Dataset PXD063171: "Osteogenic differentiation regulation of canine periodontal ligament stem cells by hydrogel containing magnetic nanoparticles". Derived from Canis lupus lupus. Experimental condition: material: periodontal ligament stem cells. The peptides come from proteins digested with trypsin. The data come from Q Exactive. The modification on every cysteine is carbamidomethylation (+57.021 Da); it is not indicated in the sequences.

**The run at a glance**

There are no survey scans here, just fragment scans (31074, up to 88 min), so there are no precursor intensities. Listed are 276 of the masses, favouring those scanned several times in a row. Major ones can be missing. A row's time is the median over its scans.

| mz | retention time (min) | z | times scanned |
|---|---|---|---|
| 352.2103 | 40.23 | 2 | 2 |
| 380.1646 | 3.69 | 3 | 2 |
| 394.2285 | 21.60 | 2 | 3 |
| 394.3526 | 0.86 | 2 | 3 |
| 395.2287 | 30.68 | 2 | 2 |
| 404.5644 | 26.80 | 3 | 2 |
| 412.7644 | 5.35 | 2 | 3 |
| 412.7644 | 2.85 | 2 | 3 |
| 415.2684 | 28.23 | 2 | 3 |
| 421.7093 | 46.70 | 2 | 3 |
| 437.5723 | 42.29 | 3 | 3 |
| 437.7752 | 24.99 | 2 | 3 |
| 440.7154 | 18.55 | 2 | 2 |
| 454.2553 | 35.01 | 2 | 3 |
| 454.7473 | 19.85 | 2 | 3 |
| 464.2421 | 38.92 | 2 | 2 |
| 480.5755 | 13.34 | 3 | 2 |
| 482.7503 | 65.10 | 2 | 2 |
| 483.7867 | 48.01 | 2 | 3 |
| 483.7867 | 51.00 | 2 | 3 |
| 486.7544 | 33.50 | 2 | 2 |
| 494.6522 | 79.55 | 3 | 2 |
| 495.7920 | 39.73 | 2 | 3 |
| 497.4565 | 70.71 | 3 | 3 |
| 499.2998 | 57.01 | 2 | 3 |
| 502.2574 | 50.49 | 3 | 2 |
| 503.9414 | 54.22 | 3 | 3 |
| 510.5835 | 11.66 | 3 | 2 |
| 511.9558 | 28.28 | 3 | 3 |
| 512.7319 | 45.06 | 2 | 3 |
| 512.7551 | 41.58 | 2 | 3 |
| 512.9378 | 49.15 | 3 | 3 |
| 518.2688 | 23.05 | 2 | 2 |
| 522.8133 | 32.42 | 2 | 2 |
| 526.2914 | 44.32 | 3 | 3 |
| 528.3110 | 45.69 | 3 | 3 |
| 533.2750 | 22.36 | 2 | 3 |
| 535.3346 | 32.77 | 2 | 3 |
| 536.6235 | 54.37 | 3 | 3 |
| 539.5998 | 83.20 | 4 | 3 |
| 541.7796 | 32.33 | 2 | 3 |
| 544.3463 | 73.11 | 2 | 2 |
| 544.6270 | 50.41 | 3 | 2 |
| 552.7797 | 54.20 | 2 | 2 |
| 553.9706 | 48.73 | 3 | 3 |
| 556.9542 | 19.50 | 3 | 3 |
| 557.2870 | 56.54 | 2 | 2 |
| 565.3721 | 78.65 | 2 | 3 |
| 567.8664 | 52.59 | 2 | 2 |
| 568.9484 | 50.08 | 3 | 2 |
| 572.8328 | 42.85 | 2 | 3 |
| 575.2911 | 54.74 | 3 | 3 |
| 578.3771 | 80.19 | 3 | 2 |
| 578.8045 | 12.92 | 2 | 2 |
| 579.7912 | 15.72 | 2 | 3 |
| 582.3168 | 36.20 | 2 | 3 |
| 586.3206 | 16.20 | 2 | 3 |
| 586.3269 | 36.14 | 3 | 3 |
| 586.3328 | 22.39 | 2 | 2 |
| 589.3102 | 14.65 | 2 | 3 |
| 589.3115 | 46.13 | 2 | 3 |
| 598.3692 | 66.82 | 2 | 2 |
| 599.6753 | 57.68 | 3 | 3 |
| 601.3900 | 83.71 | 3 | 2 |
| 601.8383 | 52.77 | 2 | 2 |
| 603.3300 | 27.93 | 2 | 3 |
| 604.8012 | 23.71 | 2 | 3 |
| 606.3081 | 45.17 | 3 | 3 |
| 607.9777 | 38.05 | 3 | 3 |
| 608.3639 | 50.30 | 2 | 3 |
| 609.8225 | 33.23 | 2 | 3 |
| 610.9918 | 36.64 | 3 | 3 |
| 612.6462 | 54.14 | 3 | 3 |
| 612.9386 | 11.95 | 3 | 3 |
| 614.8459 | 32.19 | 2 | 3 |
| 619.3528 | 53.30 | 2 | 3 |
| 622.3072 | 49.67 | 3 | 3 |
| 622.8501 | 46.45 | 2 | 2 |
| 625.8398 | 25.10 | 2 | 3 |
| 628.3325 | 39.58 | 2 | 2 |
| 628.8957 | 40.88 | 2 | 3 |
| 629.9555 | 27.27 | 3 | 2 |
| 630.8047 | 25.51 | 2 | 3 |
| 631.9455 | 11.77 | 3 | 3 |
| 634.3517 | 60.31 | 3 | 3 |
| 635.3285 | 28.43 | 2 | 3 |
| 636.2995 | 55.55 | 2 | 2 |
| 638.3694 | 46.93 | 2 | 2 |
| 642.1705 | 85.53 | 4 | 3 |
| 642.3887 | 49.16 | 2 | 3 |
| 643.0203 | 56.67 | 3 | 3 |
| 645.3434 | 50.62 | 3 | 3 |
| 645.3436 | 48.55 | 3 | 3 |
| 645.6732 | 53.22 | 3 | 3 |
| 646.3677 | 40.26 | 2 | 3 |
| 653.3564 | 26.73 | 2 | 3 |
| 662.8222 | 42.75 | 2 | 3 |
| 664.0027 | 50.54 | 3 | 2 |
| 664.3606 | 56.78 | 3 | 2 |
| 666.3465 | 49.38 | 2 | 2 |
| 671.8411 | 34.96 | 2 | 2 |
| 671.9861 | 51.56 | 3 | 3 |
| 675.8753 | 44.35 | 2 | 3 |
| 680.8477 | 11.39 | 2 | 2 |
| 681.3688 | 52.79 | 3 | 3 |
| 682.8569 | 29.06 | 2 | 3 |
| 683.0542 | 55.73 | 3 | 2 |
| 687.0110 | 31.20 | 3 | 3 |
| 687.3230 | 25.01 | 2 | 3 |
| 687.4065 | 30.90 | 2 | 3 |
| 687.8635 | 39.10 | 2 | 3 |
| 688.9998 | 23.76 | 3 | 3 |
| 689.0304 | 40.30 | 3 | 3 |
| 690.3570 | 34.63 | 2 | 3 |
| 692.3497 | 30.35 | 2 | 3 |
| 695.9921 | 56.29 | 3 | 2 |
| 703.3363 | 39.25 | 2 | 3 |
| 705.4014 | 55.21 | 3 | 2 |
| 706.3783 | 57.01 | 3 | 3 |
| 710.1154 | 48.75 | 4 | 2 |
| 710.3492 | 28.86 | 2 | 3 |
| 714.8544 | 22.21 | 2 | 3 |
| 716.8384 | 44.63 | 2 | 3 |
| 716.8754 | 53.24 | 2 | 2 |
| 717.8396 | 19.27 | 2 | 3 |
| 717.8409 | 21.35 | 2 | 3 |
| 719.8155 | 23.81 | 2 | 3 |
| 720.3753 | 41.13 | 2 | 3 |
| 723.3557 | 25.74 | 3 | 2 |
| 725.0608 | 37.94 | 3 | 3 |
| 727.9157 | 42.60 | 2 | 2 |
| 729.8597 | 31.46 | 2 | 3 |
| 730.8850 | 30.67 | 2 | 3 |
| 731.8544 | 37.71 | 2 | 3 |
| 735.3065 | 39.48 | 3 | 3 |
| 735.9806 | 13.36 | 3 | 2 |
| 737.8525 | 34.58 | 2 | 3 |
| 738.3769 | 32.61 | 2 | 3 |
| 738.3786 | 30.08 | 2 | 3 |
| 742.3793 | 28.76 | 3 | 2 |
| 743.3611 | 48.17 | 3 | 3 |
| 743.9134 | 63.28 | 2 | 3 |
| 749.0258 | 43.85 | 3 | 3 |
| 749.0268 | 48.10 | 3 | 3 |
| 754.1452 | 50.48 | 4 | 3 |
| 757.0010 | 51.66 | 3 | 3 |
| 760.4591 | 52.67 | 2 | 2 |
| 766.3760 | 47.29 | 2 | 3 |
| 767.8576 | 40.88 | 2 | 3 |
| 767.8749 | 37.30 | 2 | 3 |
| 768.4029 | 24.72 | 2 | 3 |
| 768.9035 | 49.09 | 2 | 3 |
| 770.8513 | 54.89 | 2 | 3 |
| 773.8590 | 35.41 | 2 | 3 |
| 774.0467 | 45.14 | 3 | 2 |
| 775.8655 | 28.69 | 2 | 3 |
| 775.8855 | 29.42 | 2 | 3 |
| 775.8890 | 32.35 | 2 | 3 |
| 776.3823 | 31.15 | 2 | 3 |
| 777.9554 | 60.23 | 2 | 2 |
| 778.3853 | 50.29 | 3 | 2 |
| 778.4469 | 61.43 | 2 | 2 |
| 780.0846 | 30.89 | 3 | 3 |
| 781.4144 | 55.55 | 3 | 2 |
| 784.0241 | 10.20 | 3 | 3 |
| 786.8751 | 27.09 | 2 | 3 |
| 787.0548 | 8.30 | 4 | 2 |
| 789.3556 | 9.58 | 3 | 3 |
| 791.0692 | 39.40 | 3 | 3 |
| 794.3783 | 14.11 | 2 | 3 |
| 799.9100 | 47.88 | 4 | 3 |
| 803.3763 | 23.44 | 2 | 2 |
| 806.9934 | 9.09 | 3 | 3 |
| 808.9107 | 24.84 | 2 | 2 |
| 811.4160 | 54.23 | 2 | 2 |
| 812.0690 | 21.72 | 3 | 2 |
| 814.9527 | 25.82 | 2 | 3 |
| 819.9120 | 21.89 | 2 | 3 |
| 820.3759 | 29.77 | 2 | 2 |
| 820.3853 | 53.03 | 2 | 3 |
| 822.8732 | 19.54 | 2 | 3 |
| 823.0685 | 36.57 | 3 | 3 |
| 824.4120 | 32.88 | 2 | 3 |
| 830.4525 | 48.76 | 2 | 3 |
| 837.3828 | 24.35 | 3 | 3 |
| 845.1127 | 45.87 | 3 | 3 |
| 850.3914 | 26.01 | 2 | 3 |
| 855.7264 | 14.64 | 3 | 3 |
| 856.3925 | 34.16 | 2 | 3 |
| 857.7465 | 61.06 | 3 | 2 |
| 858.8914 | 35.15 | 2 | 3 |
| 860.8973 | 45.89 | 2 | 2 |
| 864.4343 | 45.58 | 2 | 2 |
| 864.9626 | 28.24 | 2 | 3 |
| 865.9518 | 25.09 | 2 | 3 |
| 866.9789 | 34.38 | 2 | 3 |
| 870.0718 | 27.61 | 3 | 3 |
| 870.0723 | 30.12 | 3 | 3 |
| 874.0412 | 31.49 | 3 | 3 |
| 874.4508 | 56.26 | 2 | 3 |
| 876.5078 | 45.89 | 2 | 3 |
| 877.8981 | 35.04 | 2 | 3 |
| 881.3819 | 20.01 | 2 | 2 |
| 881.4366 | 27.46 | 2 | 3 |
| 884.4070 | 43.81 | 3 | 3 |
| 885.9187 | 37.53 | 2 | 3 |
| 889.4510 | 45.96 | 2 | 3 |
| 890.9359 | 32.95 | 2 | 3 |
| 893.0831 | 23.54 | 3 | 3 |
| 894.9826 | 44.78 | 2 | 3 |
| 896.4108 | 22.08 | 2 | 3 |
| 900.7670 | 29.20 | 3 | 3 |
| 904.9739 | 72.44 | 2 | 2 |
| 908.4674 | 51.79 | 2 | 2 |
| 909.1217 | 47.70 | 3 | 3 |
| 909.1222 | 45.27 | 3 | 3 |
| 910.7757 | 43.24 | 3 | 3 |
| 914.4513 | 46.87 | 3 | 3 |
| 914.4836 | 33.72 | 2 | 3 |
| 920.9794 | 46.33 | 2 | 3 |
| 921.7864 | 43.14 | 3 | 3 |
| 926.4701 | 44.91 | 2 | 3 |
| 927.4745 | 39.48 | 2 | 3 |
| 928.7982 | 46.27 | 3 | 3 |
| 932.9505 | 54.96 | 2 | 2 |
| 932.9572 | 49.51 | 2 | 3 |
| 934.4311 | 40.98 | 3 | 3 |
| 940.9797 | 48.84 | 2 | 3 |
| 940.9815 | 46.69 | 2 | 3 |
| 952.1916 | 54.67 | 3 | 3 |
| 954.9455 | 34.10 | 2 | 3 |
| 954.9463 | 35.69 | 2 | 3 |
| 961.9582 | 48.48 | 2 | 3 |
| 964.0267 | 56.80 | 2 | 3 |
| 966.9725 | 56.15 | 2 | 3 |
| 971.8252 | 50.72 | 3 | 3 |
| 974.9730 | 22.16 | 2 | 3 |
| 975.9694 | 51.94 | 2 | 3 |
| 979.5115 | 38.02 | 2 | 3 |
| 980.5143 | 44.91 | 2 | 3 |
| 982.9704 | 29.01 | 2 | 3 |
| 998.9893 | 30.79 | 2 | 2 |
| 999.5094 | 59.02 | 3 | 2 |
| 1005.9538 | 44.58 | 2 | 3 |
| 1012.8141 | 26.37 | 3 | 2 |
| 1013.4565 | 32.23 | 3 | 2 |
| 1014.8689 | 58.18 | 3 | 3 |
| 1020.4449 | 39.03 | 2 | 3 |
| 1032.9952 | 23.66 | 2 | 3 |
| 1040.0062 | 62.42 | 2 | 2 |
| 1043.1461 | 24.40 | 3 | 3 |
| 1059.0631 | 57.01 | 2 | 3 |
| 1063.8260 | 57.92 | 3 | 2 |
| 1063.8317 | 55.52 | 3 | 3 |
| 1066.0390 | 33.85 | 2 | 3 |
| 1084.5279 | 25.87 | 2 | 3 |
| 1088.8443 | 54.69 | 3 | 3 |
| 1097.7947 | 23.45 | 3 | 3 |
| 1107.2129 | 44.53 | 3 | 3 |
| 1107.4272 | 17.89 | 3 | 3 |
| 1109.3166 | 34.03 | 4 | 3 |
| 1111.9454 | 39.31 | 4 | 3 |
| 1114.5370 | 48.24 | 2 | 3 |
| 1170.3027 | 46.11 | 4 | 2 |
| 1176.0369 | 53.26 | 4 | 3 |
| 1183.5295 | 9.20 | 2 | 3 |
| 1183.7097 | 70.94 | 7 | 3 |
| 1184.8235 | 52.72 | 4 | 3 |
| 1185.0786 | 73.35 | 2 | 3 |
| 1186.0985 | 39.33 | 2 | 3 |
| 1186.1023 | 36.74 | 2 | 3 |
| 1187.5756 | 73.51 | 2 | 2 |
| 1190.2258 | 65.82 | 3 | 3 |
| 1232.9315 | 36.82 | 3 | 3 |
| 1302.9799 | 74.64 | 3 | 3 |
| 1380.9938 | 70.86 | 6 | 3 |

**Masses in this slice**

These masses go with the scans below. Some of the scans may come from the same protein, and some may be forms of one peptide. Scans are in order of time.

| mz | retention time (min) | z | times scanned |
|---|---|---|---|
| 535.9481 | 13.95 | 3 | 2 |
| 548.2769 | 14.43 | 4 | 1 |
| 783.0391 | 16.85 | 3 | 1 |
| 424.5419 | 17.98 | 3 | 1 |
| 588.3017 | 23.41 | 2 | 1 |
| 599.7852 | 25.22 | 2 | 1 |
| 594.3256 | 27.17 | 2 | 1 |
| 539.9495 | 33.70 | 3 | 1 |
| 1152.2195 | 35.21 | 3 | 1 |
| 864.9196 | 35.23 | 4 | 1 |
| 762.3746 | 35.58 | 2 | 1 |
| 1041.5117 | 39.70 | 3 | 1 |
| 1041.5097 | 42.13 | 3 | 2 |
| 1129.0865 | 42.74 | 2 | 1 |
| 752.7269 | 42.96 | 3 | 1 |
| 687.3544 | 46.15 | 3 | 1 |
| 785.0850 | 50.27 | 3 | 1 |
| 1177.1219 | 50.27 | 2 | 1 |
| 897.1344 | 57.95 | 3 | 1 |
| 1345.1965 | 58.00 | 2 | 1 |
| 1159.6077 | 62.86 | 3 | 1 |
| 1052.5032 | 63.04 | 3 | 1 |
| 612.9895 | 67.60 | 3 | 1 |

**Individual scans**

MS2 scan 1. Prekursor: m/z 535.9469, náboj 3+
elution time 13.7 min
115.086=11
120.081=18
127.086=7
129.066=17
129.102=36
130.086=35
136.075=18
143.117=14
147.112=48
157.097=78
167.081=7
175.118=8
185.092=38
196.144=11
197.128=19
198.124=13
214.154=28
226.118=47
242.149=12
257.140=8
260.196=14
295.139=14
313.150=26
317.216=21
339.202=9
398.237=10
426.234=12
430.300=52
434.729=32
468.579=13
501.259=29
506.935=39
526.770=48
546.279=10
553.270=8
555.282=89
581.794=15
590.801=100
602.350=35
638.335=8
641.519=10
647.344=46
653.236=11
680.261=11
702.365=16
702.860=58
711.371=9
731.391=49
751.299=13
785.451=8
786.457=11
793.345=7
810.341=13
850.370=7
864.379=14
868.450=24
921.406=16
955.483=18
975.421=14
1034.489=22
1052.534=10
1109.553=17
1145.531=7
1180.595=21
Peak annotations: 147.112 -> y1 +K, 260.196 -> y2 +L, 317.216 -> y3 +G, 430.300 -> y4 +L, 602.350 -> y6 +GD, 731.391 -> y7 +E, 868.450 -> y8 +H, 434.729 -> y8^2, 955.483 -> y9 +S, 1052.534 -> y10 +P, 526.770 -> y10^2, 1109.553 -> y11 +G, 555.282 -> y11^2, 1180.595 -> y12 +A, 590.801 -> y12^2, 647.344 -> y13^2 +I, 711.371 -> y14^2 +Q, 506.935 -> y15^3 +P, 185.092 -> b2 +SP, 313.150 -> b3 +Q, 426.234 -> b4 +I, 129.102 -> y1-H2O, 130.086 -> y1-NH3, 546.279 -> y11-H2O^2, 581.794 -> y12-H2O^2, 638.335 -> y13-H2O^2, 702.365 -> y14-H2O^2, 702.860 -> y14-NH3^2, 167.081 -> b2-H2O, 295.139 -> b3-H2O, 157.097 -> a2, 398.237 -> a4, 129.066 -> int. AG, 198.124 -> int. PQ-CO, 214.154 -> int. QI-CO, 226.118 -> int. PQ, 242.149 -> int. QI, 339.202 -> int. PQI
Hits:
* SPQIAGPSHEGDLGLK, secure, 99%

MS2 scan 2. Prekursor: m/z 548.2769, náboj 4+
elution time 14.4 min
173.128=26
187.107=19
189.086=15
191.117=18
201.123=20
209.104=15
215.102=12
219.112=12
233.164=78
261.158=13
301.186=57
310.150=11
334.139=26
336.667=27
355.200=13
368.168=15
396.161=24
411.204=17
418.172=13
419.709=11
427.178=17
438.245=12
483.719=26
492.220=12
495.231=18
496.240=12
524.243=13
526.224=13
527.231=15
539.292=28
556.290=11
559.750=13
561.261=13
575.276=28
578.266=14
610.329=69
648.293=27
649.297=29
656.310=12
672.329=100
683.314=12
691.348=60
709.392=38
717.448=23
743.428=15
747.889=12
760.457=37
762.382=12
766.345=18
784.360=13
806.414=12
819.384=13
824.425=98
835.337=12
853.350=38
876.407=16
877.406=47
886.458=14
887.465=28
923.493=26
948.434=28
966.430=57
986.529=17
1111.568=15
Peak annotations: 301.186 -> y3 +PGK, 438.245 -> y4 +H, 539.292 -> y5 +T, 610.329 -> y6 +A, 709.392 -> y7 +V, 355.200 -> y7^2, 824.425 -> y8 +D, 923.493 -> y9 +V, 1111.568 -> y11 +ST, 556.290 -> y11^2, 966.430 -> b8, 483.719 -> b8^2, 187.107 -> y2-NH3, 806.414 -> y8-H2O, 819.384 -> b7-H2O, 310.150 -> int. ATH, 492.220 -> int. PQHE
Hits:
* IPQHEMTEISTVDVATHPGK, probable, 90%

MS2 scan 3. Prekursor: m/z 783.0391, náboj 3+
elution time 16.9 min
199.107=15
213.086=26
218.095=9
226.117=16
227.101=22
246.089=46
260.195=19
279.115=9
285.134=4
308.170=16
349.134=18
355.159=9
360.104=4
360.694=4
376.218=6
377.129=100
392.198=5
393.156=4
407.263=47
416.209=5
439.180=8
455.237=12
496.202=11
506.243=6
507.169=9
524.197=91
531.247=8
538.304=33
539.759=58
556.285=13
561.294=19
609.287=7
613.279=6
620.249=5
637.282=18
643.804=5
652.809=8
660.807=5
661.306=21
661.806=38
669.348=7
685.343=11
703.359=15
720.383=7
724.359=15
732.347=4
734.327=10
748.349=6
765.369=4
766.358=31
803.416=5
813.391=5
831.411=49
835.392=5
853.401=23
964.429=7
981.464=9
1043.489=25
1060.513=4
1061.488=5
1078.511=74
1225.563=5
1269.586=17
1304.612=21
Peak annotations: 376.218 -> y3 +TQK, 561.294 -> y5 +GQ, 724.359 -> y6 +Y, 853.401 -> y7 +E, 981.464 -> y8 +Q, 1078.511 -> y9 +P, 539.759 -> y9^2, 1304.612 -> y11 +PE, 652.809 -> y11^2, 308.170 -> b3 +VAH, 455.237 -> b4 +F, 556.285 -> b5 +T, 703.359 -> b6 +F, 831.411 -> b7 +Q, 416.209 -> b7^2, 1043.489 -> b9 +PD, 1269.586 -> b11 +PE, 835.392 -> y7-H2O, 964.429 -> y8-NH3, 1061.488 -> y9-NH3, 531.247 -> y9-NH3^2, 643.804 -> y11-H2O^2, 685.343 -> b6-H2O, 803.416 -> a7, 355.159 -> int. EPQ, 439.180 -> int. PDPE
Hits:
* VAHFTFQPDPEPQEYGQTQK, secure, 99%

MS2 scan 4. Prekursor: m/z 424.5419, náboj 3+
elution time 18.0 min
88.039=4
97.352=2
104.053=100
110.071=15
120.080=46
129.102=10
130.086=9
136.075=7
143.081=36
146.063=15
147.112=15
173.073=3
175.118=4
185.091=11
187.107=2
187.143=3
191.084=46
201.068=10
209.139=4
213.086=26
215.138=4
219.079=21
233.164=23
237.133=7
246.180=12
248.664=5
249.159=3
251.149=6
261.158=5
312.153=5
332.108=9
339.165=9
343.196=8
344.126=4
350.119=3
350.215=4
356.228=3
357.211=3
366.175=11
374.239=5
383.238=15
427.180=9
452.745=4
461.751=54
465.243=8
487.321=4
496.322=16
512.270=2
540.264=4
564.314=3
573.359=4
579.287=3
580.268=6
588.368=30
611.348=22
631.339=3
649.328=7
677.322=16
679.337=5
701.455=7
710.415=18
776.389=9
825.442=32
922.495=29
Peak annotations: 147.112 -> y1 +K, 246.180 -> y2 +V, 383.238 -> y3 +H, 496.322 -> y4 +L, 248.664 -> y4^2, 611.348 -> y5 +D, 710.415 -> y6 +V, 825.442 -> y7 +D, 922.495 -> y8 +P, 461.751 -> y8^2, 219.079 -> b2 +MS, 350.119 -> b3 +M, 129.102 -> y1-H2O, 130.086 -> y1-NH3, 452.745 -> y8-H2O^2, 201.068 -> b2-H2O, 332.108 -> b3-H2O, 191.084 -> a2, 185.091 -> int. PD-CO, 209.139 -> int. HV-CO, 213.086 -> int. PD, 237.133 -> int. HV, 251.149 -> int. LH, 312.153 -> int. PDV, 344.126 -> int. MPD, 350.215 -> int. LHV, 366.175 -> int. DLH, 427.180 -> int. PDVD, 465.243 -> int. VDLH, 540.264 -> int. PDVDL, 677.322 -> int. PDVDLH, 88.039 -> imm D, 104.053 -> imm M, 110.071 -> imm H
Hits:
* MSMPDVDLHVK, secure, 99%

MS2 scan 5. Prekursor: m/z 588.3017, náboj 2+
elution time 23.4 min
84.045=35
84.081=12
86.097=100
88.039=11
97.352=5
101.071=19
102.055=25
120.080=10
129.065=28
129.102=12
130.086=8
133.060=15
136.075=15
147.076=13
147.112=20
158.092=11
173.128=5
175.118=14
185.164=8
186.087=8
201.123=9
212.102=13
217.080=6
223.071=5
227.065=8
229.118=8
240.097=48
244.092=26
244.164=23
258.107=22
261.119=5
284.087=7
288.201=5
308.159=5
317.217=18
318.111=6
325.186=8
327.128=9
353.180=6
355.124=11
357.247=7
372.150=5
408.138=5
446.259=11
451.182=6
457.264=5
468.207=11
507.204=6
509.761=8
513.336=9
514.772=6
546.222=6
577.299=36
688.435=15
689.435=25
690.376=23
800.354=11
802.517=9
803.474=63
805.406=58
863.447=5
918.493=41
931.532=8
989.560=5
Peak annotations: 147.112 -> y1 +K, 317.217 -> y3 +GI, 446.259 -> y4 +E, 577.299 -> y5 +M, 690.376 -> y6 +I, 805.406 -> y7 +D, 918.493 -> y8 +I, 258.107 -> b2 +EQ, 129.102 -> y1-H2O, 130.086 -> y1-NH3, 514.772 -> y9-H2O^2, 240.097 -> b2-H2O, 353.180 -> b3-H2O, 468.207 -> b4-H2O, 102.055 -> a1, 201.123 -> int. ID-CO, 229.118 -> int. ID, 318.111 -> int. MEG, 84.045 -> imm E-H2O, 84.081 -> imm K-NH3, 86.097 -> imm L/I, 88.039 -> imm D, 101.071 -> imm Q
Hits:
* EQIDIMEGIK, secure, 99%

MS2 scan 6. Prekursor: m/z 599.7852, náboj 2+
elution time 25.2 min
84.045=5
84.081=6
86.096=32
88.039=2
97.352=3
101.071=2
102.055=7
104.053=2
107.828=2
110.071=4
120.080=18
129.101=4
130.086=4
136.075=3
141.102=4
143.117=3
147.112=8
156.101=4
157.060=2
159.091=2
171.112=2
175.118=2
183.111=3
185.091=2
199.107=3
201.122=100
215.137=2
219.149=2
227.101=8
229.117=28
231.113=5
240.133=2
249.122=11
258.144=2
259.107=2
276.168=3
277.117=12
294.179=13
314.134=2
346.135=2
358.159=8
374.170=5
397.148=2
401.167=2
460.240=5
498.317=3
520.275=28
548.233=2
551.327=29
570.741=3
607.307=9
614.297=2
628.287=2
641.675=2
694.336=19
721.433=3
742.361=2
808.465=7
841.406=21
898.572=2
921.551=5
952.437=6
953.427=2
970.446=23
Peak annotations: 147.112 -> y1 +K, 294.179 -> y2 +F, 520.275 -> y4 +PE, 607.307 -> y5 +S, 694.336 -> y6 +S, 841.406 -> y7 +F, 970.446 -> y8 +E, 229.117 -> b2 +DI, 358.159 -> b3 +E, 129.101 -> y1-H2O, 130.086 -> y1-NH3, 276.168 -> y2-H2O, 952.437 -> y8-H2O, 953.427 -> y8-NH3, 88.039 -> a1, 201.122 -> a2, 185.091 -> int. SP, 199.107 -> int. PE-CO, 227.101 -> int. PE, 249.122 -> int. EF-CO, 259.107 -> int. EF-H2O, 277.117 -> int. EF, 314.134 -> int. SPE, 374.170 -> int. PEF, 401.167 -> int. SSPE, 84.045 -> imm E-H2O, 84.081 -> imm K-NH3, 86.096 -> imm L/I, 102.055 -> imm E, 120.080 -> imm F
Hits:
* DIEFSSPEFK, secure, 99%

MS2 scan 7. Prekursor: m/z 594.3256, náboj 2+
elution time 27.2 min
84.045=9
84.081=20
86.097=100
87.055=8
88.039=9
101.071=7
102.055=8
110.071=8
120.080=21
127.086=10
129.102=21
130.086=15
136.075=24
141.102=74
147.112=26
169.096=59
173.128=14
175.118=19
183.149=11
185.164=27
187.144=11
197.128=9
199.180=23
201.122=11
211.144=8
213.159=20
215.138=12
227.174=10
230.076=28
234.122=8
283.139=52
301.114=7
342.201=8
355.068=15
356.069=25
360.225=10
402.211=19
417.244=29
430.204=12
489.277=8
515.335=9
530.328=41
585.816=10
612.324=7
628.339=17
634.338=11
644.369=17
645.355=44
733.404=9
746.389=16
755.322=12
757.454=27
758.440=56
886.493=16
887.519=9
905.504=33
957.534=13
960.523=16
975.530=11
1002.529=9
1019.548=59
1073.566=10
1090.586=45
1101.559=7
Peak annotations: 147.112 -> y1 +K, 360.225 -> y4 +GGV, 417.244 -> y5 +G, 530.328 -> y6 +L, 645.355 -> y7 +D, 758.440 -> y8 +L, 905.504 -> y9 +F, 1019.548 -> y10 +N, 1090.586 -> y11 +A, 169.096 -> b2 +PA, 283.139 -> b3 +N, 430.204 -> b4 +F, 129.102 -> y1-H2O, 130.086 -> y1-NH3, 1002.529 -> y10-NH3, 1073.566 -> y11-NH3, 141.102 -> a2, 402.211 -> a4, 342.201 -> int. LDL, 84.081 -> imm K-NH3, 86.097 -> imm L/I, 87.055 -> imm N, 88.039 -> imm D, 120.080 -> imm F
Hits:
* PANFLDLGGGVK, secure, 99%

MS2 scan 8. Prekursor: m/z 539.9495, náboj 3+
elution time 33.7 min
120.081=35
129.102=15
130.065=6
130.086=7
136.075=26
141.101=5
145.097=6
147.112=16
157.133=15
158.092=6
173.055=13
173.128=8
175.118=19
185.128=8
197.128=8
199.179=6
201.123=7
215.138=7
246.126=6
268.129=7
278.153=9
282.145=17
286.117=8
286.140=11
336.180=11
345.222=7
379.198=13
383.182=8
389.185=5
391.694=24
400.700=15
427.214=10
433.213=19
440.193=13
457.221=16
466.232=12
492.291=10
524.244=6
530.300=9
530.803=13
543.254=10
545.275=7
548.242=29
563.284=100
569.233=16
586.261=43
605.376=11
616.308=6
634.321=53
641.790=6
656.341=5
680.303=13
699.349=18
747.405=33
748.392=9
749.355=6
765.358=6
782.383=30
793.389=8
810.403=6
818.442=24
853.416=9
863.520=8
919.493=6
Peak annotations: nothing assigned
Hits: no reliable match

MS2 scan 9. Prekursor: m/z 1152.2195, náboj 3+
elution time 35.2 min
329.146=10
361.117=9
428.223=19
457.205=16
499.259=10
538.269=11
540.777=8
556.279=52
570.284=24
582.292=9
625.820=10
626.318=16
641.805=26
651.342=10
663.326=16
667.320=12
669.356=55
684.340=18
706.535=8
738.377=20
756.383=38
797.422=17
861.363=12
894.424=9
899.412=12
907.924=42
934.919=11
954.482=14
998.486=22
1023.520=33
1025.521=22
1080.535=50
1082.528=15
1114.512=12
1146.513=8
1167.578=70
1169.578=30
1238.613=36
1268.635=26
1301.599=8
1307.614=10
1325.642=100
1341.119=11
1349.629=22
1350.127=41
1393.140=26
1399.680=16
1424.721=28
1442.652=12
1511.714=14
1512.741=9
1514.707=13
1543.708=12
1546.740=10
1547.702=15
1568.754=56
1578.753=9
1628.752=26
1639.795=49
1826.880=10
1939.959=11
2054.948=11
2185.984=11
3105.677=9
Peak annotations: 428.223 -> y4, 556.279 -> y6 +GA, 684.340 -> y7 +Q, 797.422 -> y8 +L, 1023.520 -> y10 +PE, 1080.535 -> y11 +G, 540.777 -> y11^2, 1167.578 -> y12 +S, 1238.613 -> y13 +A, 1325.642 -> y14 +S, 663.326 -> y14^2, 1424.721 -> y15 +V, 1568.754 -> y17 +GS, 1639.795 -> y18 +A, 2054.948 -> y21 +DNW, 2185.984 -> y22 +M, 1349.629 -> y28^2, 1393.140 -> y29^2 +S, 1442.652 -> y30^2 +V, 1578.753 -> y34^2, 499.259 -> b6, 570.284 -> b7 +A, 669.356 -> b8 +V, 756.383 -> b9 +S, 954.482 -> b11 +PT, 1025.521 -> b12 +A, 1082.528 -> b13 +G, 1169.578 -> b14 +S, 1268.635 -> b15 +V, 1399.680 -> b16 +M, 1514.707 -> b17 +D, 1628.752 -> b18 +N, 538.269 -> y6-H2O, 667.320 -> y7-NH3, 1307.614 -> y14-H2O, 1341.119 -> y28-NH3^2, 651.342 -> b8-H2O, 738.377 -> b9-H2O, 329.146 -> int. PSGS, 361.117 -> int. MDN, 457.205 -> int. PSGSGA, 1350.127 -> y28^2+i
Hits:
* LPSGSGAVSPTAGSVMDNWAGSVSASGPELQGAGHSK picked at isotope +1, probable, 90%
* PLSGSGAVSPTAGSVMDNWAGSVSASGPELQGAGHSK picked at isotope +1, outside chance, 5%
Two adjacent residues could be the other way round.

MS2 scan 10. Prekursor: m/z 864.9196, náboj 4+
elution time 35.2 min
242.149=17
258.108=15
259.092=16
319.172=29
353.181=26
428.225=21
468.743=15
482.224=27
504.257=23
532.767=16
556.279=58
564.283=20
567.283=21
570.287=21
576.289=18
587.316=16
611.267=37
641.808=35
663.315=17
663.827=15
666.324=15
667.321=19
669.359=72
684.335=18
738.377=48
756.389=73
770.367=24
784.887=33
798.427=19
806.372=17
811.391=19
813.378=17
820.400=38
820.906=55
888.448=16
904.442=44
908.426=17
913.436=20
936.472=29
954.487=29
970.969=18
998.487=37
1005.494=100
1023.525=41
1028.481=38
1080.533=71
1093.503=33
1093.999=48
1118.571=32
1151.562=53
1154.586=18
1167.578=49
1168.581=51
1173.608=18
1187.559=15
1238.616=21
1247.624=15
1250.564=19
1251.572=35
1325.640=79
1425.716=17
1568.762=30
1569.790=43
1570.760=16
Peak annotations: 428.225 -> y4, 556.279 -> y6 +GA, 684.335 -> y7 +Q, 1023.525 -> y10 +PEL, 1080.533 -> y11 +G, 1167.578 -> y12 +S, 1238.616 -> y13 +A, 1325.640 -> y14 +S, 663.315 -> y14^2, 1568.762 -> y17 +GSV, 784.887 -> y17^2, 820.400 -> y18^2 +A, 913.436 -> y19^2 +W, 1093.503 -> y22^2 +MDN, 1250.564 -> y26^2, 570.287 -> b7, 669.359 -> b8 +V, 756.389 -> b9 +S, 954.487 -> b11 +PT, 666.324 -> y7-H2O, 667.321 -> y7-NH3, 1005.494 -> y10-H2O, 811.391 -> y18-H2O^2, 904.442 -> y19-H2O^2, 738.377 -> b9-H2O, 936.472 -> b11-H2O, 1151.562 -> b14-H2O, 242.149 -> int. LQ, 820.906 -> y18^2+i, 1093.999 -> y22^2+i, 1168.581 -> y12+i
Hits:
* LPSGSGAVSPTAGSVMDNWAGSVSASGPELQGAGHSK picked at isotope +3, favoured, 70%
* LPSGSGAVSPTAGSVMDN(deam)WAGSVSASGPELQGAGHSK picked at isotope +2, outside chance, 20%
Deamidation and a 13C precursor both add about 1 Da.

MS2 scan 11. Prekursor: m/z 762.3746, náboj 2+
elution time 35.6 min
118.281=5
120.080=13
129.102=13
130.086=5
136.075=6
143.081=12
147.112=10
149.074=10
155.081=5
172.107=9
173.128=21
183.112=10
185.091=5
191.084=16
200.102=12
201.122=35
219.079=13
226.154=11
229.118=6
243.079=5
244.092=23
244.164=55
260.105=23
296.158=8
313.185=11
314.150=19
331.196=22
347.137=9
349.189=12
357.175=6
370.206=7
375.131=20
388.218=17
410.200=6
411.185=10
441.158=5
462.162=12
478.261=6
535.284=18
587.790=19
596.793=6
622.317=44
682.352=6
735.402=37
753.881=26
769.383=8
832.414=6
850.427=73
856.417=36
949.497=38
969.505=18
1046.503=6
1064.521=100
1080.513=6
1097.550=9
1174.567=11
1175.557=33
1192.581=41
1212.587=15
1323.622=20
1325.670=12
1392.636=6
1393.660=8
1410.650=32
Peak annotations: 147.112 -> y1 +K, 244.164 -> y2 +P, 331.196 -> y3 +S, 388.218 -> y4 +G, 535.284 -> y5 +F, 622.317 -> y6 +S, 735.402 -> y7 +L, 850.427 -> y8 +D, 949.497 -> y9 +V, 1064.521 -> y10 +D, 1192.581 -> y11 +Q, 596.793 -> y11^2, 1323.622 -> y12 +M, 1410.650 -> y13 +S, 201.122 -> b2 +IS, 129.102 -> y1-H2O, 130.086 -> y1-NH3, 226.154 -> y2-H2O, 313.185 -> y3-H2O, 370.206 -> y4-H2O, 832.414 -> y8-H2O, 1046.503 -> y10-H2O, 1174.567 -> y11-H2O, 587.790 -> y11-H2O^2, 1392.636 -> y13-H2O, 183.112 -> b2-H2O, 314.150 -> b3-H2O, 173.128 -> a2, 185.091 -> int. SP, 191.084 -> int. SM-CO, 219.079 -> int. SM, 229.118 -> int. DL, 244.092 -> int. QD, 260.105 -> int. MQ, 347.137 -> int. SMQ, 375.131 -> int. MQD, 462.162 -> int. SMQD, 120.080 -> imm F
Hits:
* ISMQDVDLSFGSPK, secure, 99%

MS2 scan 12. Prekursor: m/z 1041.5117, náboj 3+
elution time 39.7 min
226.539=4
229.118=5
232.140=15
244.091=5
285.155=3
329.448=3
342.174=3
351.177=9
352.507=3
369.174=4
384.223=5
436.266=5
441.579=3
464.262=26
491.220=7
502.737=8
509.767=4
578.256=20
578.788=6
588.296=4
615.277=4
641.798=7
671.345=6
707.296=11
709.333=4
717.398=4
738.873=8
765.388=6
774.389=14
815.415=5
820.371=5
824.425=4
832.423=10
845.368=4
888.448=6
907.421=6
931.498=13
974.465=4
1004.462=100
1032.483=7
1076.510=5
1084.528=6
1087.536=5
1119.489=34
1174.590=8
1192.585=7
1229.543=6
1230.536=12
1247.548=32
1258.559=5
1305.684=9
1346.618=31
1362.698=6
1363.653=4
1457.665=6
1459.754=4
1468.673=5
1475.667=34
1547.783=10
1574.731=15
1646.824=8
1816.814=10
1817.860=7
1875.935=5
Peak annotations: 232.140 -> y2 +GR, 491.220 -> y5 +GSN(deam), 578.256 -> y6 +S, 707.296 -> y7 +E, 820.371 -> y8 +L, 907.421 -> y9 +S, 1004.462 -> y10 +P, 502.737 -> y10^2, 1119.489 -> y11 +D, 1247.548 -> y12 +Q, 1346.618 -> y13 +V, 1475.667 -> y14 +E, 1574.731 -> y15 +V, 1816.814 -> y19, 351.177 -> b4, 464.262 -> b5 +I, 717.398 -> b8 +PGV, 832.423 -> b9 +D, 931.498 -> b10 +V, 509.767 -> b11^2 +S, 1192.585 -> b13 +SS, 1305.684 -> b14 +L, 1362.698 -> b15 +G, 738.873 -> b17^2 +GG, 1547.783 -> b18 +A, 774.389 -> b18^2, 1646.824 -> b19 +V, 888.448 -> b20^2 +E, 1229.543 -> y12-H2O, 1230.536 -> y12-NH3, 615.277 -> y12-H2O^2, 1457.665 -> y14-H2O, 1087.536 -> b12-H2O, 1174.590 -> b13-H2O, 765.388 -> b18-H2O^2, 436.266 -> a5, 229.118 -> int. VE, 244.091 -> int. QD, 285.155 -> int. LGGG, 369.174 -> int. PGVD
Hits:
* GGVHIPGVDVSSSLGGGAVEVQDPSLESGSN(deam)GR picked at isotope +1, probable, 90%

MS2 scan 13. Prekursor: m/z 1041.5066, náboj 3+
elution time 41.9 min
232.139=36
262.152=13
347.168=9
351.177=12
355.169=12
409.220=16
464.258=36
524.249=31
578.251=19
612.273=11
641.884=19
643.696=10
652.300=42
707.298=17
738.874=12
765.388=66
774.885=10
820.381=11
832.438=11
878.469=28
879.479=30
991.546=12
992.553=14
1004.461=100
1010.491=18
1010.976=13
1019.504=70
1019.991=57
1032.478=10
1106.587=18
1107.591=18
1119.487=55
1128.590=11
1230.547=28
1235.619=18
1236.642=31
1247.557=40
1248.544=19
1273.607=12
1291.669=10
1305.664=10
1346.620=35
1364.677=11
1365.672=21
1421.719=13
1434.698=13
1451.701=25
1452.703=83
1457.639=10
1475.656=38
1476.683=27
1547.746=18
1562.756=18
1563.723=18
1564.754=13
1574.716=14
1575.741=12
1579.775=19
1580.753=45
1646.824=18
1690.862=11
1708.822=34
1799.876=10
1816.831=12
Peak annotations: 232.139 -> y2 +GR, 347.168 -> y3 +N(deam), 578.251 -> y6 +SGS, 707.298 -> y7 +E, 820.381 -> y8 +L, 1004.461 -> y10 +PS, 1119.487 -> y11 +D, 1247.557 -> y12 +Q, 1346.620 -> y13 +V, 1475.656 -> y14 +E, 1574.716 -> y15 +V, 1816.831 -> y19, 351.177 -> b4, 464.258 -> b5 +I, 832.438 -> b9, 1305.664 -> b14, 738.874 -> b17^2 +GGG, 1646.824 -> b19 +AV, 1230.547 -> y12-NH3, 1457.639 -> y14-H2O, 765.388 -> b18-H2O^2
Hits:
* GGVHIPGVDVSSSLGGGAVEVQDPSLESGSN(deam)GR picked at isotope +1, uncertain, 60%

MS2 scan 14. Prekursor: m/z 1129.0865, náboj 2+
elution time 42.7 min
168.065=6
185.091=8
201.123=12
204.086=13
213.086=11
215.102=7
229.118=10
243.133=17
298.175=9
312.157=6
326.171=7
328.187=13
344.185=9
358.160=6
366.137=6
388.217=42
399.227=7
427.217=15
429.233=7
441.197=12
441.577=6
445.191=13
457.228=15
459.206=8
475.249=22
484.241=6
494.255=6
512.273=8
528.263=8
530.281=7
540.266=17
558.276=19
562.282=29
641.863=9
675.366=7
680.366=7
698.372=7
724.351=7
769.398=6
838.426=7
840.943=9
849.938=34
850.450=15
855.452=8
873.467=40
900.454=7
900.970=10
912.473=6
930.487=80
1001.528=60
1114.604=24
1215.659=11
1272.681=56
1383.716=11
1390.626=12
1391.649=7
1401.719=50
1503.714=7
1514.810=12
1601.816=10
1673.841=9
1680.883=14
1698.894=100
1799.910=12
Peak annotations: 388.217 -> y4, 475.249 -> y5 +S, 562.282 -> y6 +S, 675.366 -> y7 +L, 873.467 -> y9 +PT, 930.487 -> y10 +G, 1001.528 -> y11 +A, 1114.604 -> y12 +L, 1215.659 -> y13 +T, 1272.681 -> y14 +G, 1401.719 -> y15 +E, 1514.810 -> y16 +L, 1601.816 -> y17 +S, 1698.894 -> y18 +P, 849.938 -> y18^2, 1799.910 -> y19 +T, 215.102 -> b2 +VD, 328.187 -> b3 +I, 457.228 -> b4 +E, 558.276 -> b5 +T, 855.452 -> b8 +PSL, 1383.716 -> b14, 912.473 -> y10-H2O, 1680.883 -> y18-H2O, 840.943 -> y18-H2O^2, 540.266 -> b5-H2O, 724.351 -> b7-H2O, 429.233 -> a4, 530.281 -> a5, 185.091 -> int. PS, 201.123 -> int. SL, 229.118 -> int. DI, 243.133 -> int. IE, 298.175 -> int. PSL, 358.160 -> int. DIE, 427.217 -> int. PSLE, 459.206 -> int. DIET, 484.241 -> int. PSLEG
Hits:
* VDIETPSLEGTLAGPTLSSPSGK picked at isotope +1, secure, 99%

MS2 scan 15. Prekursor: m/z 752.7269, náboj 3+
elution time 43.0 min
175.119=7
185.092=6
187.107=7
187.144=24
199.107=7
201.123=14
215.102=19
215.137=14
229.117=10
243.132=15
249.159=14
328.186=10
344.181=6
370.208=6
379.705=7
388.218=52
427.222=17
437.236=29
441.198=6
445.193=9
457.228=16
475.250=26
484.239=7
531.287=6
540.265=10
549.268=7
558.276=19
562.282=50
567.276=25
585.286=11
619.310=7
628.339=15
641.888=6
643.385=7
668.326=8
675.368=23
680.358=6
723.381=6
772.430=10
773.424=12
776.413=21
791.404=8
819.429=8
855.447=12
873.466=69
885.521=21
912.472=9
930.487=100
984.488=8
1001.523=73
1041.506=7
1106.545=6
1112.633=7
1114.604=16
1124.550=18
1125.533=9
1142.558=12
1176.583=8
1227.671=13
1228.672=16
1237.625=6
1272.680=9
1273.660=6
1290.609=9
Peak annotations: 388.218 -> y4, 475.250 -> y5 +S, 562.282 -> y6 +S, 675.368 -> y7 +L, 776.413 -> y8 +T, 873.466 -> y9 +P, 437.236 -> y9^2, 930.487 -> y10 +G, 1001.523 -> y11 +A, 1114.604 -> y12 +L, 1272.680 -> y14 +GT, 215.102 -> b2 +VD, 328.186 -> b3 +I, 457.228 -> b4 +E, 558.276 -> b5 +T, 855.447 -> b8 +PSL, 984.488 -> b9 +E, 1041.506 -> b10 +G, 1142.558 -> b11 +T, 370.208 -> y4-H2O, 379.705 -> y8-H2O^2, 912.472 -> y10-H2O, 540.265 -> b5-H2O, 1124.550 -> b11-H2O, 1237.625 -> b12-H2O, 187.107 -> a2, 185.092 -> int. PS, 187.144 -> int. TL-CO, 199.107 -> int. TP, 201.123 -> int. SL, 215.137 -> int. TL, 229.117 -> int. DI, 243.132 -> int. IE, 344.181 -> int. IET, 484.239 -> int. PSLEG, 585.286 -> int. PSLEGT
Hits:
* VDIETPSLEGTLAGPTLSSPSGK, secure, 99%

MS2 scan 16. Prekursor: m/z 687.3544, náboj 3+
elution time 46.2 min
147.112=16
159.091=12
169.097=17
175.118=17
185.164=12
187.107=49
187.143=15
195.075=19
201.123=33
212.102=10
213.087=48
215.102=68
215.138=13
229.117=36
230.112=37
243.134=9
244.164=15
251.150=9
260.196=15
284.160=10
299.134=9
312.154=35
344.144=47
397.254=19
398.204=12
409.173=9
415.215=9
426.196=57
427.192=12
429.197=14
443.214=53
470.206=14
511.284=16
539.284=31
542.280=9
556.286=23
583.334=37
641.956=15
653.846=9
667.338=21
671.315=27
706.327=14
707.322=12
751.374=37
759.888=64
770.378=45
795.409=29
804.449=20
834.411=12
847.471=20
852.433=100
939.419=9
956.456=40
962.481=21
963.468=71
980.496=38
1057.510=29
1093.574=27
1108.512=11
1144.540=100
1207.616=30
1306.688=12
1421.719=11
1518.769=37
Peak annotations: 147.112 -> y1 +K, 260.196 -> y2 +L, 397.254 -> y3 +H, 583.334 -> y4 +W, 795.409 -> y6 +PD, 398.204 -> y6^2, 852.433 -> y7 +G, 980.496 -> y8 +Q, 1093.574 -> y9 +I, 1207.616 -> y10 +N, 1306.688 -> y11 +V, 653.846 -> y11^2, 1421.719 -> y12 +D, 1518.769 -> y13 +P, 759.888 -> y13^2, 215.102 -> b2 +VD, 443.214 -> b4 +ID, 542.280 -> b5 +V, 834.411 -> y7-H2O, 962.481 -> y8-H2O, 963.468 -> y8-NH3, 751.374 -> y13-NH3^2, 187.107 -> a2, 415.215 -> a4, 201.123 -> int. DI-CO, 213.087 -> int. PD, 229.117 -> int. DI, 251.150 -> int. HL, 312.154 -> int. DVP, 344.144 -> int. DID, 426.196 -> int. PDVN, 539.284 -> int. PDVNI, 667.338 -> int. PDVNIQ, 159.091 -> imm W
Hits:
* VDIDVPDVNIQGPDWHLK, secure, 99%

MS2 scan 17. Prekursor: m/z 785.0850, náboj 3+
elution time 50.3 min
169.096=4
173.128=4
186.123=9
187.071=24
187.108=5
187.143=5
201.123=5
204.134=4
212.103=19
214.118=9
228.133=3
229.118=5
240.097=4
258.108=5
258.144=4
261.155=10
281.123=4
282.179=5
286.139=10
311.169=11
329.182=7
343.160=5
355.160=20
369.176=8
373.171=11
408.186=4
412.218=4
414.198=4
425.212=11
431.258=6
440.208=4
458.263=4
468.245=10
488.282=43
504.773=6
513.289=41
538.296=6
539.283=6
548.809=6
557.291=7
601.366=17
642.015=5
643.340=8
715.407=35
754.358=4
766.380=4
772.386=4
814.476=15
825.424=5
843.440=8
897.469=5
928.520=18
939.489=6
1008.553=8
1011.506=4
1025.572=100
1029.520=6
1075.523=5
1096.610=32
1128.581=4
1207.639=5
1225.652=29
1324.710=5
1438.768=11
Peak annotations: 204.134 -> y2 +GK, 261.155 -> y3 +G, 431.258 -> y5 +GL, 488.282 -> y6 +G, 601.366 -> y7 +I, 715.407 -> y8 +N, 814.476 -> y9 +V, 928.520 -> y10 +N, 1025.572 -> y11 +P, 513.289 -> y11^2, 1096.610 -> y12 +A, 548.809 -> y12^2, 1225.652 -> y13 +E, 1324.710 -> y14 +V, 1438.768 -> y15 +N, 187.071 -> b2 +GE, 286.139 -> b3 +V, 373.171 -> b4 +S, 557.291 -> b6 +IA, 1029.520 -> b11, 1128.581 -> b12 +V, 186.123 -> y2-H2O, 187.108 -> y2-NH3, 1008.553 -> y11-NH3, 504.773 -> y11-NH3^2, 1207.639 -> y13-H2O, 355.160 -> b4-H2O, 468.245 -> b5-H2O, 539.283 -> b6-H2O, 897.469 -> b10-H2O, 1011.506 -> b11-H2O, 258.144 -> a3, 169.096 -> int. AP, 173.128 -> int. SI-CO, 201.123 -> int. SI, 212.103 -> int. PN, 214.118 -> int. NV, 228.133 -> int. IN, 229.118 -> int. EV, 311.169 -> int. PNV, 329.182 -> int. TIN, 343.160 -> int. NVE, 414.198 -> int. NVEA, 425.212 -> int. PNVN, 538.296 -> int. PNVNI
Hits:
* GEVSIAGSTINVEAPNVNIGGLGGK, secure, 99%

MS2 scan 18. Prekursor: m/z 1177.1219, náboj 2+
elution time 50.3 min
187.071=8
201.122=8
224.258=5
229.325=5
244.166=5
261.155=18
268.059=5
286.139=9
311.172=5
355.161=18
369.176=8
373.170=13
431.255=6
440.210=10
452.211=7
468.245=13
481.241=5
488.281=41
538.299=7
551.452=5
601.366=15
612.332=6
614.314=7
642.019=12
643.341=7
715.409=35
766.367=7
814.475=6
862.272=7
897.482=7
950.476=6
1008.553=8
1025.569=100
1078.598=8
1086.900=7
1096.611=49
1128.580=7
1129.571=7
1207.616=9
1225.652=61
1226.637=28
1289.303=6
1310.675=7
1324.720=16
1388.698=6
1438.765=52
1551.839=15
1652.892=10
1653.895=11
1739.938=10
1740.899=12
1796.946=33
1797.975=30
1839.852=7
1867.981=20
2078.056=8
The same neutral mass as scan 17, in a different charge state and at about the same time. Recurring here: that scan's y7, y8, y9, y11, y12, y13, y14 and y15.
Peak annotations: 261.155 -> y3 +GGK, 431.255 -> y5 +GL, 488.281 -> y6 +G, 601.366 -> y7 +I, 715.409 -> y8 +N, 814.475 -> y9 +V, 1025.569 -> y11 +PN, 1096.611 -> y12 +A, 1225.652 -> y13 +E, 1324.720 -> y14 +V, 1438.765 -> y15 +N, 1551.839 -> y16 +I, 1652.892 -> y17 +T, 1739.938 -> y18 +S, 1796.946 -> y19 +G, 1867.981 -> y20 +A, 187.071 -> b2 +GE, 286.139 -> b3 +V, 373.170 -> b4 +S, 614.314 -> b7 +IAG, 1128.580 -> b12, 1008.553 -> y11-NH3, 355.161 -> b4-H2O, 468.245 -> b5-H2O, 201.122 -> int. SI, 311.172 -> int. PNV, 538.299 -> int. PNVNI, 1653.895 -> y17+i
Hits:
* GEVSIAGSTINVEAPNVNIGGLGGK, secure, 99%

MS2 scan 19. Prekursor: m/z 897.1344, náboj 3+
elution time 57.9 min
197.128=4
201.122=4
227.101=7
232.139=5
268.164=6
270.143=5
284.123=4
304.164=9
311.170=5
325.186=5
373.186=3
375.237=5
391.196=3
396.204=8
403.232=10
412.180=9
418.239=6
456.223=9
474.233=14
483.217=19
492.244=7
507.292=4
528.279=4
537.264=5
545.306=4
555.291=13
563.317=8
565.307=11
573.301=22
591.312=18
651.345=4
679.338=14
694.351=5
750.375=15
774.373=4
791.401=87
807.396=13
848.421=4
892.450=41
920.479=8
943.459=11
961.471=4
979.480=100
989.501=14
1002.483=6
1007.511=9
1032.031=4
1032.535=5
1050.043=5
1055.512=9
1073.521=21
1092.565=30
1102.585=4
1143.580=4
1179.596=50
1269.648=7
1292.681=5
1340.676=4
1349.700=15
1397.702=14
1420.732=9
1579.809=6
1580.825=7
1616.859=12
Peak annotations: 232.139 -> y2 +GR, 418.239 -> y4 +SV, 565.307 -> y5 +F, 694.351 -> y6 +E, 791.401 -> y7 +P, 396.204 -> y7^2, 892.450 -> y8 +T, 979.480 -> y9 +S, 1092.565 -> y10 +I, 1179.596 -> y11 +S, 1292.681 -> y12 +L, 1349.700 -> y13 +G, 1420.732 -> y14 +A, 1616.859 -> y16 +PV, 1050.043 -> y21^2, 304.164 -> b3 +FGV, 391.196 -> b4 +S, 492.244 -> b5 +T, 591.312 -> b6 +V, 1002.483 -> b10, 1073.521 -> b11 +A, 1269.648 -> b13 +PV, 1340.676 -> b14 +A, 1397.702 -> b15 +G, 774.373 -> y7-NH3, 961.471 -> y9-H2O, 373.186 -> b4-H2O, 474.233 -> b5-H2O, 573.301 -> b6-H2O, 1055.512 -> b11-H2O, 1579.809 -> b17-H2O, 563.317 -> a6, 197.128 -> int. VP, 201.122 -> int. TV, 227.101 -> int. PE, 268.164 -> int. APV, 284.123 -> int. PEG, 325.186 -> int. PVAG, 412.180 -> int. PEGQ, 483.217 -> int. PEGQA, 1580.825 -> b17-H2O+i
Hits:
* FGVSTVPEGQAPVAGLSISTPEFSVGR, secure, 99%

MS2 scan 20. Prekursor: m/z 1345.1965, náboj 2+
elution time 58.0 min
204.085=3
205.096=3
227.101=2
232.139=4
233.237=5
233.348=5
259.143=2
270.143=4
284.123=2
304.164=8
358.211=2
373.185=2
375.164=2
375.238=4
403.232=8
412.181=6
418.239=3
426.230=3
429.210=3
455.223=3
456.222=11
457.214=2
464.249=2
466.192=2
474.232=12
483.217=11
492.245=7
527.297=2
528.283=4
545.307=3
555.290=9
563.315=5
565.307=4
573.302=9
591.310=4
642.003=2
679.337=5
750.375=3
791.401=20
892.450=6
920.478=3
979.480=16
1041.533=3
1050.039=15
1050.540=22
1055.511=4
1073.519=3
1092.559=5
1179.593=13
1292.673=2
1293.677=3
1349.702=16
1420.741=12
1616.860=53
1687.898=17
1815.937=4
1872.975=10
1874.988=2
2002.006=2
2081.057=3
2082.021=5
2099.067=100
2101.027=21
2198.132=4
Same neutral mass as scan 19, in a different charge state and at about the same time. Recurring here: scan 19's y9, y10, y11, y12, y13, y14, y16 and y21^2.
Peak annotations: 232.139 -> y2 +GR, 418.239 -> y4 +SV, 565.307 -> y5 +F, 791.401 -> y7 +PE, 892.450 -> y8 +T, 979.480 -> y9 +S, 1092.559 -> y10 +I, 1179.593 -> y11 +S, 1292.673 -> y12 +L, 1349.702 -> y13 +G, 1420.741 -> y14 +A, 1616.860 -> y16 +PV, 1687.898 -> y17 +A, 1815.937 -> y18 +Q, 1872.975 -> y19 +G, 2002.006 -> y20 +E, 2099.067 -> y21 +P, 1050.039 -> y21^2, 2198.132 -> y22 +V, 205.096 -> b2 +FG, 304.164 -> b3 +V, 492.245 -> b5 +ST, 591.310 -> b6 +V, 1073.519 -> b11, 2081.057 -> y21-H2O, 2082.021 -> y21-NH3, 1041.533 -> y21-NH3^2, 373.185 -> b4-H2O, 474.232 -> b5-H2O, 573.302 -> b6-H2O, 1055.511 -> b11-H2O, 464.249 -> a5, 563.315 -> a6, 227.101 -> int. PE, 284.123 -> int. PEG, 412.181 -> int. PEGQ, 483.217 -> int. PEGQA, 1050.540 -> y21^2+i, 1293.677 -> y12+i
Hits:
* FGVSTVPEGQAPVAGLSISTPEFSVGR, secure, 99%

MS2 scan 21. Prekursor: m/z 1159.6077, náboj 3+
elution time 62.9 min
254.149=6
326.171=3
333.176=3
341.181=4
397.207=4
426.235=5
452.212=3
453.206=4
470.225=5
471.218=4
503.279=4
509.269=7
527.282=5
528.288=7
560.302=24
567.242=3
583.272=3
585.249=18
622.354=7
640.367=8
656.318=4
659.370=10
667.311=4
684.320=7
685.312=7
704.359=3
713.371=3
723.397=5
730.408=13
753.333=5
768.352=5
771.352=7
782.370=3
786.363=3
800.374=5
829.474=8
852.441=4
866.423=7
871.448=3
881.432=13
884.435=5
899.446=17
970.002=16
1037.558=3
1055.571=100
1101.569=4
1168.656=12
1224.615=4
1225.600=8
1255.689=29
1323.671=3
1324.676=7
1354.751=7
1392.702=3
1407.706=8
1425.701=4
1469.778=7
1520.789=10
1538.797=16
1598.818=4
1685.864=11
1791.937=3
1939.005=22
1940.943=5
Peak annotations: 333.176 -> y3 +EGK, 503.279 -> y5 +GL, 560.302 -> y6 +G, 659.370 -> y7 +V, 730.408 -> y8 +A, 829.474 -> y9 +V, 1055.571 -> y11 +PE, 528.288 -> y11^2, 1168.656 -> y12 +L, 1255.689 -> y13 +S, 1354.751 -> y14 +V, 1469.778 -> y15 +D, 1598.818 -> y16 +E, 1685.864 -> y17 +S, 1939.005 -> y20 +PGV, 970.002 -> y20^2, 471.218 -> b6, 685.312 -> b8 +DV, 786.363 -> b9 +T, 899.446 -> b10 +L, 1225.600 -> b14, 1324.676 -> b15 +V, 1425.701 -> b16 +T, 1538.797 -> b17 +L, 1791.937 -> b20 +PGV, 713.371 -> y8-NH3, 1037.558 -> y11-H2O, 453.206 -> b6-H2O, 667.311 -> b8-H2O, 768.352 -> b9-H2O, 881.432 -> b10-H2O, 1407.706 -> b16-H2O, 1520.789 -> b17-H2O, 871.448 -> a10, 254.149 -> int. PGV, 326.171 -> int. PEV, 341.181 -> int. PGVS, 397.207 -> int. PEVA, 426.235 -> int. PTGAV, 470.225 -> int. PGVSE, 527.282 -> int. PTGAVT, 585.249 -> int. PGVSED
Hits:
* GEGAGVDVTLPTGAVTLPGVSEDVSLPEVAVGGLEGK, secure, 99%

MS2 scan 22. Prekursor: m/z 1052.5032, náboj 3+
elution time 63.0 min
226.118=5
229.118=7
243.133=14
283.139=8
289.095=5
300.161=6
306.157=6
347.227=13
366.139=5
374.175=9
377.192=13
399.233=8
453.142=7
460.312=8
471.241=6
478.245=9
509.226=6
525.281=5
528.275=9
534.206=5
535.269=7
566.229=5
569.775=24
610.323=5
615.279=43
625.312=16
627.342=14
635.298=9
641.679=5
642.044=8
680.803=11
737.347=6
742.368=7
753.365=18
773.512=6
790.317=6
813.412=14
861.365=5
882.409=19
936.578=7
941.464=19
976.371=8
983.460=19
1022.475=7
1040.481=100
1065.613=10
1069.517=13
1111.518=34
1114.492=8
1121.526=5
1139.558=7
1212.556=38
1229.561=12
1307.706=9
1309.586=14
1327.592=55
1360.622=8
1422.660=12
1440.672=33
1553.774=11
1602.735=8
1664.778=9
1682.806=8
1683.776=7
Peak annotations: 306.157 -> y2 +MR, 377.192 -> y3 +A, 478.245 -> y4 +T, 625.312 -> y5 +F, 753.365 -> y6 +Q, 882.409 -> y7 +E, 983.460 -> y8 +T, 1040.481 -> y9 +G, 1111.518 -> y10 +A, 1212.556 -> y11 +T, 1327.592 -> y12 +D, 1440.672 -> y13 +L, 1553.774 -> y14 +I, 1682.806 -> y15 +E, 300.161 -> b2 +(carb)-KQ, 399.233 -> b3 +V, 528.275 -> b4 +E, 627.342 -> b5 +V, 742.368 -> b6 +D, 813.412 -> b7 +A, 941.464 -> b8 +Q, 471.241 -> b8^2, 1069.517 -> b9 +Q, 535.269 -> b9^2, 1229.561 -> b10 +C, 615.279 -> b10^2, 1360.622 -> b11 +M, 680.803 -> b11^2, 737.347 -> b12^2 +L, 1602.735 -> b13 +E, 1022.475 -> y9-H2O, 1309.586 -> y12-H2O, 1422.660 -> y13-H2O, 1664.778 -> y15-H2O, 283.139 -> b2-NH3, 610.323 -> b5-NH3, 229.118 -> int. VE, 243.133 -> int. LE, 289.095 -> int. QC, 374.175 -> int. MLE, 534.206 -> int. CMLE
Hits:
* (carb)-KQVEVDAQQCMLEILDTAGTEQFTAMR, favoured, 70%
* K(carb)QVEVDAQQCMLEILDTAGTEQFTAMR, outside chance, 20%
The peaks do not settle the modification site.

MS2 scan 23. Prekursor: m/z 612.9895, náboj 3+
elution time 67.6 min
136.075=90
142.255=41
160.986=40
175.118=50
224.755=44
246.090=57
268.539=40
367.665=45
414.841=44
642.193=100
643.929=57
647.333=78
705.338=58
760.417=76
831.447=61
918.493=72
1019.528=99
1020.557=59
Peak annotations: 647.333 -> y6, 760.417 -> y7 +L, 831.447 -> y8 +A, 918.493 -> y9 +S, 1019.528 -> y10 +T, 246.090 -> b2 +MN, 705.338 -> b6
Hits:
* MNLFQAITSALDNSLAK, probable, 90%

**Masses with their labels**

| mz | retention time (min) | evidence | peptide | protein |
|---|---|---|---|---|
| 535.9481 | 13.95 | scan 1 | SPQIAGPSHEGDLGLK | AHNAK |
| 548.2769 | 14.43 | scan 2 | IPQHEMTEISTVDVATHPGK | AHNAK |
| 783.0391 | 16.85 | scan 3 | VAHFTFQPDPEPQEYGQTQK | BCKDHB |
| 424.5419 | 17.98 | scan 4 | MSMPDVDLHVK | AHNAK |
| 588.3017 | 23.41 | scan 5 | EQIDIMEGIK | SUCLG2 |
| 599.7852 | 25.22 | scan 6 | DIEFSSPEFK | AHNAK |
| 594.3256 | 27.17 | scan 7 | PANFLDLGGGVK | SUCLG2 |
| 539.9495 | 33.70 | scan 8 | unassigned | - |
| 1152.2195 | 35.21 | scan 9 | LPSGSGAVSPTAGSVMDNWAGSVSASGPELQGAGHSK picked at isotope +1 | AHNAK |
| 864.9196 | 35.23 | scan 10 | LPSGSGAVSPTAGSVMDNWAGSVSASGPELQGAGHSK picked at isotope +3 (uncertain) | AHNAK |
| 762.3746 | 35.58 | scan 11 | ISMQDVDLSFGSPK | AHNAK |
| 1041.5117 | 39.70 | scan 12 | GGVHIPGVDVSSSLGGGAVEVQDPSLESGSN(deam)GR picked at isotope +1 | AHNAK |
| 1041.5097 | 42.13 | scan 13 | GGVHIPGVDVSSSLGGGAVEVQDPSLESGSN(deam)GR picked at isotope +1 (uncertain) | AHNAK, if the peptide is right |
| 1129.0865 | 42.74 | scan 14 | VDIETPSLEGTLAGPTLSSPSGK picked at isotope +1 | AHNAK |
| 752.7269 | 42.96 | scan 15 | VDIETPSLEGTLAGPTLSSPSGK | AHNAK |
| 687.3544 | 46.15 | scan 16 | VDIDVPDVNIQGPDWHLK | AHNAK |
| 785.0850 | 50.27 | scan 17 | GEVSIAGSTINVEAPNVNIGGLGGK | AHNAK |
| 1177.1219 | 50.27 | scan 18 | GEVSIAGSTINVEAPNVNIGGLGGK | AHNAK |
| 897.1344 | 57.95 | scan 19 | FGVSTVPEGQAPVAGLSISTPEFSVGR | AHNAK |
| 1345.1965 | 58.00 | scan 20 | FGVSTVPEGQAPVAGLSISTPEFSVGR | AHNAK |
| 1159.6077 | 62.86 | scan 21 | GEGAGVDVTLPTGAVTLPGVSEDVSLPEVAVGGLEGK | AHNAK |
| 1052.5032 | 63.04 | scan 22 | (carb)-KQVEVDAQQCMLEILDTAGTEQFTAMR (site uncertain) | RAP1B |
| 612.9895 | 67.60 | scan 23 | MNLFQAITSALDNSLAK | BCKDHB |

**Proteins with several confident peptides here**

- Scans 1, 2, 4, 6, 9, 10, 11, 12, 14, 15, 16, 17, 18, 19, 20 and 21: 12 peptides of AHNAK nucleoprotein (AHNAK, A0A8C0MJ24). These scans cover residues 173-182, 185-204, 209-245, 273-305, 316-342, 378-393, 452-488, 506-519, 547-569, 654-678, 696-706 and 730-747 of its 6134 residues. Scan 13 may belong here too.
- Scans 3 and 23: 2 peptides of 2-oxoisovalerate dehydrogenase subunit beta, mitochondrial (BCKDHB, A0A8C0MFJ7). These scans cover residues 82-118 of its 423 residues.
- Scans 5 and 7: 2 peptides of Succinate--CoA ligase [GDP-forming] subunit beta, mitochondrial (SUCLG2, A0A8C0SAP8). These scans cover residues 221-230 and 357-368 of its 462 residues.